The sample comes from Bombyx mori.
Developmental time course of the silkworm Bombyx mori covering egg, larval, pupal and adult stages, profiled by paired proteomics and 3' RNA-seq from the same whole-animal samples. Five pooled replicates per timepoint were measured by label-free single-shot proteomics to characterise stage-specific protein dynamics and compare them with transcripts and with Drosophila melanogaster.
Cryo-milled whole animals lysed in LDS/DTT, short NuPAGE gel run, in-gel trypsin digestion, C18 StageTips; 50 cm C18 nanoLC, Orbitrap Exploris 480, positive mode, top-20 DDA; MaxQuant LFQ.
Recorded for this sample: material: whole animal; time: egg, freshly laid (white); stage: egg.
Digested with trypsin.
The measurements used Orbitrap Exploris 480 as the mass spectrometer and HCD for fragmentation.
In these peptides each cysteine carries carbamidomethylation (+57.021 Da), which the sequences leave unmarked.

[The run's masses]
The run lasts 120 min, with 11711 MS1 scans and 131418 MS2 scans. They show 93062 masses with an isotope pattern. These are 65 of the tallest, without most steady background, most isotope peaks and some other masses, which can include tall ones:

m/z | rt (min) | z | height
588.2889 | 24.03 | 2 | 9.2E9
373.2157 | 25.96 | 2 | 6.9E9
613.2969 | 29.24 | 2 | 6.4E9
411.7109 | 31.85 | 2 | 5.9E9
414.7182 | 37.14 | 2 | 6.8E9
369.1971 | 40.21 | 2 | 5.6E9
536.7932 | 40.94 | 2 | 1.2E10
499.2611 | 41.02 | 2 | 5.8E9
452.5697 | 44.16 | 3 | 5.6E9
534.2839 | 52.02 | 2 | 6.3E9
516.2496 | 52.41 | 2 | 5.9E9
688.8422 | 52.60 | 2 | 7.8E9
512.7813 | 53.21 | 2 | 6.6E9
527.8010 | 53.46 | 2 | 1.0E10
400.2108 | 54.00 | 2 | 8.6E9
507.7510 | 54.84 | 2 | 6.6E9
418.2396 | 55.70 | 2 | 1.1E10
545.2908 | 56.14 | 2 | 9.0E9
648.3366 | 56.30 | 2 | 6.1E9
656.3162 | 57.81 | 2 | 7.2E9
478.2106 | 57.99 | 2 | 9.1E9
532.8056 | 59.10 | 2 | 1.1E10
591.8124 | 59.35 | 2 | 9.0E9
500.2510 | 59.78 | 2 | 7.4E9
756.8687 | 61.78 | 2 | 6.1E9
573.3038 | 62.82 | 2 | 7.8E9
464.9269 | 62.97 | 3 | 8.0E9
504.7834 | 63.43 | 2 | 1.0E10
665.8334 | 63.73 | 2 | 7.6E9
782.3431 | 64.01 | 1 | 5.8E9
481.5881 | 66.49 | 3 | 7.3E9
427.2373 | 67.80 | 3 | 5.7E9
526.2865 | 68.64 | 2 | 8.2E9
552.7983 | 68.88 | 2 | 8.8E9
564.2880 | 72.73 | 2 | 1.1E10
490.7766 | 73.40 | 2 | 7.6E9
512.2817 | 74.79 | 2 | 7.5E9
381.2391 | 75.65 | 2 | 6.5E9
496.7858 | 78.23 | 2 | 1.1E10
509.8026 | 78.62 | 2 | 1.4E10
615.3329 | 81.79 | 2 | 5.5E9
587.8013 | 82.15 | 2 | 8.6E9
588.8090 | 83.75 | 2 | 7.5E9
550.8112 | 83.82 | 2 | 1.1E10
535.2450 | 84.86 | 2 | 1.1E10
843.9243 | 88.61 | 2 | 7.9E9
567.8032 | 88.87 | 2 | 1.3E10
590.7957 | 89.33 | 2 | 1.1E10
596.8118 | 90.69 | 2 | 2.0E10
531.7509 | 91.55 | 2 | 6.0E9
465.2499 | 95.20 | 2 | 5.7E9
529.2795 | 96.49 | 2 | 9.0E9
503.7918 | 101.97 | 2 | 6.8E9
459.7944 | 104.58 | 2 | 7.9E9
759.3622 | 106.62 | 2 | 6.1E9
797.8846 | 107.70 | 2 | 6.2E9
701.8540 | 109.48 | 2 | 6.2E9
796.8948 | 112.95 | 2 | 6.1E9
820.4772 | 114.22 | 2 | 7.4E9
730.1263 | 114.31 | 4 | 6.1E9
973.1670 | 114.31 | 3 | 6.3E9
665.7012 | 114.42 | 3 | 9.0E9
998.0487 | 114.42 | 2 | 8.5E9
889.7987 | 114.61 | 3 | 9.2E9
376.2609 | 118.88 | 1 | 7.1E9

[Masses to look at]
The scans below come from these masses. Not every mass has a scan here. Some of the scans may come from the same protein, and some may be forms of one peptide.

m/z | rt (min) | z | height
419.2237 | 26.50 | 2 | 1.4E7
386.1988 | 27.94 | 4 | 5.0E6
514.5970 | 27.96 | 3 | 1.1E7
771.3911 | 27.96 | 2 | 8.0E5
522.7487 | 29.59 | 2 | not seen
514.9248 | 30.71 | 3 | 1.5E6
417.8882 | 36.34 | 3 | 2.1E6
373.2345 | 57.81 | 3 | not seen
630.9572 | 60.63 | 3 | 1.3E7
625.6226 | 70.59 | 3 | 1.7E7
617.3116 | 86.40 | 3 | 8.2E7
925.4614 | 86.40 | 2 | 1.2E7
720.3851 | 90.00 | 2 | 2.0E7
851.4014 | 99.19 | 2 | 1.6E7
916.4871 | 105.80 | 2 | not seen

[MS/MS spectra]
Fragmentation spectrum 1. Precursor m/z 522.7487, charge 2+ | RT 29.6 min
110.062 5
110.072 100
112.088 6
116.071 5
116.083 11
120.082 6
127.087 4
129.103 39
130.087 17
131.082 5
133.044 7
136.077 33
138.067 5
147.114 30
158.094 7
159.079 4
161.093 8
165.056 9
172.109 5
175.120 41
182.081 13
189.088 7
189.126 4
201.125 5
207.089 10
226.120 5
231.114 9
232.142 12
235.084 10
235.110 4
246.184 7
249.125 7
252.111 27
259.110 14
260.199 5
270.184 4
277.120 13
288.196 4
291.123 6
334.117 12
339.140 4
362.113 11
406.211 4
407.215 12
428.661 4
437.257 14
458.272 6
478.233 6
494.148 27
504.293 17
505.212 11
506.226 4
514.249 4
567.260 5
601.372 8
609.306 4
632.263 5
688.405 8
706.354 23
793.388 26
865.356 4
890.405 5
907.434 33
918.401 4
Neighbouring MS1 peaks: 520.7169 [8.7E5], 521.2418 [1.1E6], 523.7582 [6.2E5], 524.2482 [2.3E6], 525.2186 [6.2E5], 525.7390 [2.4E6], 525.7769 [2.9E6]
Peak annotations: 175.12: y1; 437.26: y3; 609.31: y5; 706.35: y6; 793.39: y7; 907.43: y8; 252.11: b2; 339.14: b3; 158.09: y1-NH3; 890.41: y8-NH3; 235.08: b2-NH3; 110.07: imm. H; 112.09: imm. R-NH3; 136.08: imm. Y
Possible peptides:
#1 HNSPGDYVR (confident)
Source protein: Histone deacetylase complex subunit SAP18 (A0A8R1WHE9)

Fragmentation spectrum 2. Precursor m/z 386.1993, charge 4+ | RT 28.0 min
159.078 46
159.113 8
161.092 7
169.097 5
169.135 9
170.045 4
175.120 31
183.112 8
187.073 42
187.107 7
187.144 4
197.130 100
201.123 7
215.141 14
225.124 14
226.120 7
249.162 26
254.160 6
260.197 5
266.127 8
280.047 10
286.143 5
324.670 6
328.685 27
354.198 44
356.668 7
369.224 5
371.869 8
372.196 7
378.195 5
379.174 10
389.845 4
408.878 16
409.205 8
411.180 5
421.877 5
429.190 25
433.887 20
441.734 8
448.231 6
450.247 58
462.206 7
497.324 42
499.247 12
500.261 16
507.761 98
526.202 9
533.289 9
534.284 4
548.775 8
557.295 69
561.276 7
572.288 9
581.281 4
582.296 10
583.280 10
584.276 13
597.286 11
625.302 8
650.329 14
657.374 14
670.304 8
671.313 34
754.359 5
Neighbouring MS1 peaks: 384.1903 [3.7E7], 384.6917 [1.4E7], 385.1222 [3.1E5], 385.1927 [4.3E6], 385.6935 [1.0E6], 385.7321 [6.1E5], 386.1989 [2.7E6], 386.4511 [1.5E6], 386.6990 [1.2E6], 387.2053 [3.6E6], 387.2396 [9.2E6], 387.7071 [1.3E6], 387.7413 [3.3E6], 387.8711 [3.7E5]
Peak annotations: 175.12: y1; 500.26: y4; 328.69: y5^2+; 450.25: y7^2+; 507.76: y8^2+; 557.30: y9^2+; 371.87: y9^3+; 650.33: y11^2+; 433.89: y11^3+; 441.73: y7-NH3^2+; 499.25: y8-NH3^2+; 225.12: b2-H2O; 754.36: b7-NH3; 215.14: a2; 159.08: internal-GE-CO; 187.07: internal-GE; 286.14: internal-GEV
Possible peptides:
#1 ELGEVDKDRPNNR (confident)
Source protein: Regucalcin (101745878, A0A8R2APY2)

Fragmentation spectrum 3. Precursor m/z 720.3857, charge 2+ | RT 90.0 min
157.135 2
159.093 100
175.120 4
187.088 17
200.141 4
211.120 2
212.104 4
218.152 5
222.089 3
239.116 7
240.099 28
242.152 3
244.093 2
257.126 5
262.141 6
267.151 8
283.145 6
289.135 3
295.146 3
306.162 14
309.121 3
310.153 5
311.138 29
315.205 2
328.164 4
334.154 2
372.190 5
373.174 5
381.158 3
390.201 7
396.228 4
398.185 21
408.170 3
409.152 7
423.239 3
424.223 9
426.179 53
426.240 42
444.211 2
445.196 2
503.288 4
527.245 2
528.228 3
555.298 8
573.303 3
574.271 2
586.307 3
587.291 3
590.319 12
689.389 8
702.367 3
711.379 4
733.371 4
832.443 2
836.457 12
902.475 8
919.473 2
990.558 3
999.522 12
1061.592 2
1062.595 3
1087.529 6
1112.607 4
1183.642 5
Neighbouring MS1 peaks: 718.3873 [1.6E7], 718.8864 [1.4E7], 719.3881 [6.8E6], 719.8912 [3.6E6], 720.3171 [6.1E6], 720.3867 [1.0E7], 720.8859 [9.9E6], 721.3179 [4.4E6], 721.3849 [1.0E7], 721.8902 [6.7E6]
Peak annotations: 262.14: y2; 390.20: y3; 503.29: y4; 590.32: y5; 689.39: y6; 836.46: y7; 999.52: y8; 1112.61: y9; 1183.64: y10; 257.13: b2; 328.16: b3; 372.19: y3-H2O; 373.17: y3-NH3; 239.12: b2-H2O; 240.10: b2-NH3; 310.15: b3-H2O; 311.14: b3-NH3; 423.24: b4-H2O; 424.22: b4-NH3; 586.31: b5-H2O; 587.29: b5-NH3; 733.37: b6-H2O; 832.44: b7-H2O; 919.47: b8-H2O; 711.38: p-H2O^2+; 444.21: internal-SIQD
Possible peptides:
#1 QQALYFVSIQDK (confident)
Source protein: Regucalcin (101745878, A0A8R2APY2)

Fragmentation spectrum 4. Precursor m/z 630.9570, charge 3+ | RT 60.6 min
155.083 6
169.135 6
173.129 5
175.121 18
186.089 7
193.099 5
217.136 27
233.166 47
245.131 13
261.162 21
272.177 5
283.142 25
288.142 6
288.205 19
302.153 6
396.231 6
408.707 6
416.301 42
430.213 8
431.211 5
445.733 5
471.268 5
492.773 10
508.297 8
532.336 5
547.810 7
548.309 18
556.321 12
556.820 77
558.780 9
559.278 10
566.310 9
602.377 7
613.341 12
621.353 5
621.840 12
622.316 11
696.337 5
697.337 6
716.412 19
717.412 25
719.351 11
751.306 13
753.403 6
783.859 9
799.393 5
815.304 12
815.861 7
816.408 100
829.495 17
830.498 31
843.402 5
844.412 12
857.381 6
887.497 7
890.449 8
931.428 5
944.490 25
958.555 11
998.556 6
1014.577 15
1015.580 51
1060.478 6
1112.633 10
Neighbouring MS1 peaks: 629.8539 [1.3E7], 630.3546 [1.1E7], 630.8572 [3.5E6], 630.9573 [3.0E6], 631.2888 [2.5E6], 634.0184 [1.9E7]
Peak annotations: 175.12: y1; 283.14: y4^2+; 719.35: y6; 816.41: y7; 408.71: y7^2+; 931.43: y8; 1060.48: y9; 815.86: y15^2+; 261.16: b2; 783.86: y15-CH4SO^2+; 233.17: a2
Possible peptides:
#1 LFAGTM[+15.9949]GHEDPPGNFER (probable)
Source protein: Regucalcin (101745878, A0A8R2APY2)
Probable second peptide in the scan: FPGQLNADLRK (2+, m/z 629.85): 245.13: b2; 302.15: b3; 416.30: y3; 430.21: b4; 716.41: y6; 829.50: y7; 843.40: b8; 1014.58: y9

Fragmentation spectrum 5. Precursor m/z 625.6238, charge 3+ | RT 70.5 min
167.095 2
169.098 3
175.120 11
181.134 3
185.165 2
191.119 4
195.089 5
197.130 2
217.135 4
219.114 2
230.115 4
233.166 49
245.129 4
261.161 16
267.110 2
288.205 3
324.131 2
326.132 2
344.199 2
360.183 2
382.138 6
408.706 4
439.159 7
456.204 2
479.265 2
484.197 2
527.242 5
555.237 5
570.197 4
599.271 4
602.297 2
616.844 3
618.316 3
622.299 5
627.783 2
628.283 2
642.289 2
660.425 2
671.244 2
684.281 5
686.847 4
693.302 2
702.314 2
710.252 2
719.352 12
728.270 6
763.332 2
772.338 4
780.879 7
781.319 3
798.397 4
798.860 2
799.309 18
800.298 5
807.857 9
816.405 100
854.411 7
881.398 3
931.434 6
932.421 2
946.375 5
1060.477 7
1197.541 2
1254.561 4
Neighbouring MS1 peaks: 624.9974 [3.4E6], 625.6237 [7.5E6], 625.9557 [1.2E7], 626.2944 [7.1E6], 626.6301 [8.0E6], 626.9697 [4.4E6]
Compared with scan 4, the neutral mass is about 16.00 Da lighter. The peaks in common include that scan's b2, y1, y6, y7, y7^2+, y8 and y9. Moved by the same mass, divided by the ion's charge: scan 4's y15^2+ to 807.86.
Peak annotations: 175.12: y1; 622.30: y5; 719.35: y6; 360.18: y6^2+; 816.41: y7; 408.71: y7^2+; 931.43: y8; 1060.48: y9; 1197.54: y10; 599.27: y10^2+; 1254.56: y11; 627.78: y11^2+; 693.30: y12^2+; 772.34: y14^2+; 807.86: y15^2+; 881.40: y16^2+; 261.16: b2; 798.40: y7-H2O; 763.33: y14-H2O^2+; 798.86: y15-H2O^2+; 233.17: a2; 167.10: internal-GH-CO; 191.12: internal-FA-CO; 195.09: internal-GH; 219.11: internal-FA; 230.12: internal-AGT; 267.11: internal-HE; 324.13: internal-GHE; 326.13: internal-MGH; 382.14: internal-HED; 439.16: internal-GHED; 642.29: internal-PPGNFE; 628.28: y11^2+ M+1
Possible peptides:
#1 LFAGTMGHEDPPGNFER (confident)
Source protein: Regucalcin (101745878, A0A8R2APY2)

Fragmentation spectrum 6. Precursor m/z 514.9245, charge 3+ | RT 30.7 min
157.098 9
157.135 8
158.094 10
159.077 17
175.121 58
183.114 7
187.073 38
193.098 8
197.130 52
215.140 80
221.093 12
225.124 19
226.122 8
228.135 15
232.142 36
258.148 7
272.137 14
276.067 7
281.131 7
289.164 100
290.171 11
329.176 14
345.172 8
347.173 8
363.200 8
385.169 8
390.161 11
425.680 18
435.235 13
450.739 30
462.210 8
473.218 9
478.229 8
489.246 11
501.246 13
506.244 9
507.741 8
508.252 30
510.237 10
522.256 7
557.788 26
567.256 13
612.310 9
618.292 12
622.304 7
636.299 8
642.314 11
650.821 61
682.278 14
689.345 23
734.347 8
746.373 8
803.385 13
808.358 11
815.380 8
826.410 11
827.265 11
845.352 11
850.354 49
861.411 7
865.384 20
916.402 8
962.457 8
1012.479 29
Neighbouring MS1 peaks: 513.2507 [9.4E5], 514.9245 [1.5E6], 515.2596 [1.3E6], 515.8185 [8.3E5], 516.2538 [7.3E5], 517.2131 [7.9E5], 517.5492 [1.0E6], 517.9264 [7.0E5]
Against scan 2, the neutral mass is about 0.98 Da heavier. Recurring here: that scan's y1. Shifted by that mass, divided by the ion's charge: scan 2's y4 to 501.25, y5^2+ to 329.18, y7^2+ to 450.74, y8^2+ to 508.25, y9^2+ to 557.79.
Peak annotations: 175.12: y1; 289.16: y2; 501.25: y4; 329.18: y5^2+; 450.74: y7^2+; 508.25: y8^2+; 557.79: y9^2+; 622.30: y10^2+; 650.82: y11^2+; 158.09: y1-NH3; 272.14: y2-NH3; 642.31: y11-NH3^2+; 225.12: b2-H2O; 215.14: a2; 159.08: internal-GE-CO; 187.07: internal-GE
Possible peptides:
#1 ELGEVDKDRPN[+0.9840]NR (probable)
Source protein: Regucalcin (101745878, A0A8R2APY2)

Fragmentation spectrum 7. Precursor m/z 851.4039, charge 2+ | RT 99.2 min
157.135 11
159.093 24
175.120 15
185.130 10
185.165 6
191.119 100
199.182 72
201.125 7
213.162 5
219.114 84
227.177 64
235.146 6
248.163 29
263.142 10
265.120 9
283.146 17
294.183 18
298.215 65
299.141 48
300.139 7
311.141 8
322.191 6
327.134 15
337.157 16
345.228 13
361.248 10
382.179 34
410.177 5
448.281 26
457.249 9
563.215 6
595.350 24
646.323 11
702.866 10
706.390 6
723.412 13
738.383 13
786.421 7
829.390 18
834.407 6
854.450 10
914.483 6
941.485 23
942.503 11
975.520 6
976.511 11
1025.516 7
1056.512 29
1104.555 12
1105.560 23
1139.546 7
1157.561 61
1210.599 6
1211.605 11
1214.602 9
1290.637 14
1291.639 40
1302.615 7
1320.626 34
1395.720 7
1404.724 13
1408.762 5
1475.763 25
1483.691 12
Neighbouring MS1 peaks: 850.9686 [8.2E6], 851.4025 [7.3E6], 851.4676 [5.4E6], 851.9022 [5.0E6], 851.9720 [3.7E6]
Peak annotations: 248.16: y2; 361.25: y3; 448.28: y4; 595.35: y5; 723.41: y6; 854.45: y7; 941.49: y8; 1056.51: y9; 1157.56: y10; 1320.63: y11; 1483.69: y12; 219.11: b2; 382.18: b3; 706.39: y6-NH3; 1139.55: y10-H2O; 1302.62: y11-H2O; 191.12: a2; 201.13: internal-SI; 265.12: internal-YT; 283.15: internal-FY-CO; 299.14: internal-YY-CO; 311.14: internal-FY; 327.13: internal-YY
Possible peptides:
#1 AFYYTDSMQFSITK (confident)
Source protein: Regucalcin (101745878, A0A8R2APY2)

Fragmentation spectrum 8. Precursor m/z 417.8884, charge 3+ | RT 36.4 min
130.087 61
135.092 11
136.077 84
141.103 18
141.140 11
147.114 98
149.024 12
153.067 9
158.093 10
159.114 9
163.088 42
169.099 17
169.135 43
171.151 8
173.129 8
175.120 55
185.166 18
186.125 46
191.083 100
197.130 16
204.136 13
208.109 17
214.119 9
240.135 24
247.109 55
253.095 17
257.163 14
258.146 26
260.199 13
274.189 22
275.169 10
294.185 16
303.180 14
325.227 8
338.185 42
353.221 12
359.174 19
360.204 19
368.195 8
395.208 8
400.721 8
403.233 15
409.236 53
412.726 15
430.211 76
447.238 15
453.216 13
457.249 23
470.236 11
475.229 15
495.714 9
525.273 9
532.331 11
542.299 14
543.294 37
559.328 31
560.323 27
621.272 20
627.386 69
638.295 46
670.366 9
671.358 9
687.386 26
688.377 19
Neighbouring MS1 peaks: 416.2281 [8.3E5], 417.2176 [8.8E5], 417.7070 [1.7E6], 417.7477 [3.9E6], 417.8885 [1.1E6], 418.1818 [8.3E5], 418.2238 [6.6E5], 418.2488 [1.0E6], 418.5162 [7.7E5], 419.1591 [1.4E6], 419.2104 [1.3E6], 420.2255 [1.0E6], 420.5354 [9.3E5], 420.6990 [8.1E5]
Peak annotations: 175.12: y1; 274.19: y2; 403.23: y3; 559.33: y5; 687.39: y6; 412.73: y7^2+; 470.24: y8^2+; 214.12: b2; 158.09: y1-NH3; 257.16: y2-NH3; 542.30: y5-NH3; 670.37: y6-NH3; 186.13: a2
Possible peptides:
#1 NVVDHQGVEVR (confident)
Source protein: Large ribosomal subunit protein bL19m (A0A8R1WN25)

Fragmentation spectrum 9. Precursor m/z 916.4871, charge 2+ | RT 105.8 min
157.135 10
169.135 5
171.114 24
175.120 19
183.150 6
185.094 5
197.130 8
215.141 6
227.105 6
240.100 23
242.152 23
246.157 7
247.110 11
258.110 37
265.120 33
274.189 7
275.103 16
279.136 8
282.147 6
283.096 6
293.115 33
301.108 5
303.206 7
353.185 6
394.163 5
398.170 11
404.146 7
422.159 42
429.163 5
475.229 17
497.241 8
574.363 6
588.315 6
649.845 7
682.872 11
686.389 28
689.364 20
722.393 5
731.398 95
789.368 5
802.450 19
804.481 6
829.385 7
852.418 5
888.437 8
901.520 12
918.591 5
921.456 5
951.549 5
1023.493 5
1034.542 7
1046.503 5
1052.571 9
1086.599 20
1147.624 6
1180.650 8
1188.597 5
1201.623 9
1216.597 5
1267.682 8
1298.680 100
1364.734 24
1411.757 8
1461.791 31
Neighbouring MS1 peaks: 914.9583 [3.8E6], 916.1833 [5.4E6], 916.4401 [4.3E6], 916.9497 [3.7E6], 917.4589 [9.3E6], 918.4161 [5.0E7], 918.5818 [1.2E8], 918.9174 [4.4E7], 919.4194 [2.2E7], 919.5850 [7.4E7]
Peak annotations: 303.21: y3; 574.36: y6; 951.55: y9; 1180.65: y12; 1267.68: y13; 1364.73: y14; 682.87: y14^2+; 1461.79: y15; 731.40: y15^2+; 258.11: b2; 722.39: y15-H2O^2+; 240.10: b2-H2O; 353.19: b3-H2O; 282.15: internal-PPS
Possible peptides:
#1 EQLPPSGATFMVTGLGVK (confident)
Source protein: Regucalcin (101745878, A0A8R2APY2)

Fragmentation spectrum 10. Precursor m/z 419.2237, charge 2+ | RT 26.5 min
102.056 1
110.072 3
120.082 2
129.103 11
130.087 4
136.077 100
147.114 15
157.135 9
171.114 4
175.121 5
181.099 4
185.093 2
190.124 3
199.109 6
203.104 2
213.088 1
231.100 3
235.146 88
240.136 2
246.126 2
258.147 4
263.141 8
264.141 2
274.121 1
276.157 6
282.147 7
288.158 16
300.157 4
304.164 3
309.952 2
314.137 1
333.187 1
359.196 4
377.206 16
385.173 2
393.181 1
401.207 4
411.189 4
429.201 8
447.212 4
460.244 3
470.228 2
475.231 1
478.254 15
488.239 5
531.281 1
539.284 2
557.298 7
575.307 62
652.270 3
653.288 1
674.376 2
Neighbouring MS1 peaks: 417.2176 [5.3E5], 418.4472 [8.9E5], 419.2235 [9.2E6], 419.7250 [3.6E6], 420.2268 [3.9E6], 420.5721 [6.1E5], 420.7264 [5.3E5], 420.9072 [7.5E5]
Peak annotations: 147.11: y1; 276.16: y2; 377.21: y3; 478.25: y4; 575.31: y5; 288.16: y5^2+; 674.38: y6; 263.14: b2; 129.10: y1-H2O; 130.09: y1-NH3; 258.15: y2-H2O; 359.20: y3-H2O; 460.24: y4-H2O; 557.30: y5-H2O; 235.15: a2; 171.11: internal-PT-CO; 181.10: internal-PT-H2O; 185.09: internal-TT-H2O; 199.11: internal-PT; 203.10: internal-TT; 213.09: internal-TE-H2O; 231.10: internal-TE; 282.15: internal-PTT-H2O; 300.16: internal-PTT; 429.20: internal-PTTE; 102.06: imm. E; 136.08: imm. Y
Possible peptides:
#1 YVPTTEK (confident)
Source protein: Regucalcin (101745878, A0A8R2APY2)

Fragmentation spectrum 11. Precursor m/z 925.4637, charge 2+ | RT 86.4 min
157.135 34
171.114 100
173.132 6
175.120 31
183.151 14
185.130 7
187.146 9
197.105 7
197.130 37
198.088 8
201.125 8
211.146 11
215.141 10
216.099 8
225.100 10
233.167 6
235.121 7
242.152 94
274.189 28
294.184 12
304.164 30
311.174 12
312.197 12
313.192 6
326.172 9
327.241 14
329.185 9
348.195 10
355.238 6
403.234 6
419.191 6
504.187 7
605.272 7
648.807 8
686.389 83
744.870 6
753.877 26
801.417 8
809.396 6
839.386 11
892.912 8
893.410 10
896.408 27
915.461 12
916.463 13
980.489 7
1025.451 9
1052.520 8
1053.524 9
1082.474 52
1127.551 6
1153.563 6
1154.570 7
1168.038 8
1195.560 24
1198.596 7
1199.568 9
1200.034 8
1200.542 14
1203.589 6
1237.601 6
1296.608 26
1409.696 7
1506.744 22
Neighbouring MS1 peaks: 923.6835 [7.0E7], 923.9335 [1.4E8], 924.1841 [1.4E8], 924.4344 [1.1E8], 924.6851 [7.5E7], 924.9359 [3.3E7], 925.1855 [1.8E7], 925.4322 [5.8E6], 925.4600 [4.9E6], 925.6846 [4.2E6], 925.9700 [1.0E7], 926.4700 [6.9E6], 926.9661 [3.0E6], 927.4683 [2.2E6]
Peak annotations: 175.12: y1; 304.16: y2; 419.19: y3; 605.27: y4; 839.39: y6; 896.41: y7; 1025.45: y8; 1082.47: y9; 1195.56: y10; 1296.61: y11; 648.81: y11^2+; 1409.70: y12; 1506.74: y13; 753.88: y13^2+; 215.14: b2; 744.87: y13-H2O^2+; 809.40: y14-H2O^2+; 197.13: b2-H2O; 326.17: b3-H2O; 187.15: a2; 916.46: p-H2O^2+; 294.18: internal-PLT-H2O; 312.20: internal-PLT
Possible peptides:
#1 ITEPLTLGEGPHWDER (confident)
Source protein: Regucalcin (101745878, A0A8R2APY2)

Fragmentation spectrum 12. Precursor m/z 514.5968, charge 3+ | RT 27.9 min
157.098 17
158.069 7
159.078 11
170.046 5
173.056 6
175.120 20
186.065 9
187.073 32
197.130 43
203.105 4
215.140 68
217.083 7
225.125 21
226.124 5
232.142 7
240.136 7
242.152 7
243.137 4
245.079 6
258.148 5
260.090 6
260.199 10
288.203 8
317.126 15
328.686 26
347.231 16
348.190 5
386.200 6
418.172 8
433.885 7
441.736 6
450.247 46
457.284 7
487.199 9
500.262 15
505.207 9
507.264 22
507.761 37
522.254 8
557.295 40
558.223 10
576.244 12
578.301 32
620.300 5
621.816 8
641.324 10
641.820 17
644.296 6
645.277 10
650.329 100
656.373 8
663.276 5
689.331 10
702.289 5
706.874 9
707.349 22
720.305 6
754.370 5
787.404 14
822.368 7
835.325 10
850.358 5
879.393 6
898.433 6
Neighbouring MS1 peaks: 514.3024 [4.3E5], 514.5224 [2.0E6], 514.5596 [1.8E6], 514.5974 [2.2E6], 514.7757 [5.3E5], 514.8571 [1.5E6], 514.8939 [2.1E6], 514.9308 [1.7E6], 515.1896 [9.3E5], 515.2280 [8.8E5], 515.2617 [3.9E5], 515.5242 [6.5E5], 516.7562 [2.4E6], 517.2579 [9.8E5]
The same neutral mass as scan 2, in a different charge state and at about the same time. The peaks in common include scan 2's y1, y4, y5^2+, y7^2+, y8^2+, y9^2+, y11^2+ and y11^3+.
Peak annotations: 175.12: y1; 500.26: y4; 328.69: y5^2+; 450.25: y7^2+; 507.76: y8^2+; 557.30: y9^2+; 621.82: y10^2+; 650.33: y11^2+; 433.89: y11^3+; 706.87: y12^2+; 243.14: b2; 386.20: b7^2+; 441.74: y7-NH3^2+; 641.32: y11-H2O^2+; 641.82: y11-NH3^2+; 225.13: b2-H2O; 754.37: b7-NH3; 215.14: a2; 159.08: internal-GE-CO; 187.07: internal-GE
Possible peptides:
#1 ELGEVDKDRPNNR (confident)
Source protein: Regucalcin (101745878, A0A8R2APY2)

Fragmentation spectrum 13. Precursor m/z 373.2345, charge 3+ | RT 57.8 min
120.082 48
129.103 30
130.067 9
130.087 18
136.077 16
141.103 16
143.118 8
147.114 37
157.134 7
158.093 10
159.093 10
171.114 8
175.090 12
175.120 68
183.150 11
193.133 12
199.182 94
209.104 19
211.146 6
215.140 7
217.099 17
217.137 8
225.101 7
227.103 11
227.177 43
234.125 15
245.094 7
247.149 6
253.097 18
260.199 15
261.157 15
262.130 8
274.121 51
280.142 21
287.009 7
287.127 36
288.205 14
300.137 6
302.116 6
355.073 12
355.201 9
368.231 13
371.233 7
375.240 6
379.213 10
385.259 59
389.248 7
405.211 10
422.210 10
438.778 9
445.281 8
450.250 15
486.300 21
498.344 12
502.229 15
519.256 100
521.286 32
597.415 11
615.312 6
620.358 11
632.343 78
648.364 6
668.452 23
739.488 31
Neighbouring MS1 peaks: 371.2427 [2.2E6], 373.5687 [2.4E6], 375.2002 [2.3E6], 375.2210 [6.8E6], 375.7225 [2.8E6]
Peak annotations: 175.12: y1; 288.21: y2; 385.26: y3; 193.13: y3^2+; 498.34: y4; 597.42: y5; 668.45: y6; 739.49: y7; 438.78: y8^2+; 171.11: b2; 379.21: b4; 450.25: b5; 521.29: b6; 620.36: b7; 158.09: y1-NH3; 368.23: y3-NH3; 143.12: a2; 280.14: internal-AAH
Possible peptides:
#1 VAAHAAVLPLR (confident)
Source protein: Uncharacterized protein (101747151, A0A8R2AVC6)

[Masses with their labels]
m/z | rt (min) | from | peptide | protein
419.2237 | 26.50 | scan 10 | YVPTTEK | Regucalcin (A0A8R2APY2)
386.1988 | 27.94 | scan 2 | ELGEVDKDRPNNR | Regucalcin (A0A8R2APY2)
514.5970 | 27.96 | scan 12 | ELGEVDKDRPNNR | Regucalcin (A0A8R2APY2)
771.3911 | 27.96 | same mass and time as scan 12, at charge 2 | ELGEVDKDRPNNR | Regucalcin (A0A8R2APY2)
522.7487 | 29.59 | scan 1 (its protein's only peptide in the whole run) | HNSPGDYVR | Histone deacetylase complex subunit SAP18 (A0A8R1WHE9) (rests on one peptide)
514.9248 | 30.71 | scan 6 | ELGEVDKDRPN[+0.9840]NR | Regucalcin (A0A8R2APY2)
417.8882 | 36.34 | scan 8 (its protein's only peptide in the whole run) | NVVDHQGVEVR | Large ribosomal subunit protein bL19m (A0A8R1WN25) (rests on one peptide)
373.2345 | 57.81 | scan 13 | VAAHAAVLPLR | Uncharacterized protein (A0A8R2AVC6)
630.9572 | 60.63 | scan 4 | LFAGTM[+15.9949]GHEDPPGNFER | Regucalcin (A0A8R2APY2)
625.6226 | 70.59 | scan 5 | LFAGTMGHEDPPGNFER | Regucalcin (A0A8R2APY2)
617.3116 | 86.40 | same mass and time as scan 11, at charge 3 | ITEPLTLGEGPHWDER | Regucalcin (A0A8R2APY2)
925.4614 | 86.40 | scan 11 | ITEPLTLGEGPHWDER | Regucalcin (A0A8R2APY2)
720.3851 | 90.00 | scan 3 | QQALYFVSIQDK | Regucalcin (A0A8R2APY2)
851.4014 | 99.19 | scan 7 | AFYYTDSMQFSITK | Regucalcin (A0A8R2APY2)
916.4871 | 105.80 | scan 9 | EQLPPSGATFMVTGLGVK | Regucalcin (A0A8R2APY2)

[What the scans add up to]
- Scans 2, 3, 4, 5, 6, 7, 9, 10, 11 and 12: 7 peptides of Regucalcin (101745878, A0A8R2APY2). These scans cover residues 8-35, 40-46, 95-107, 119-135, 172-185 and 280-297 of its 306 residues.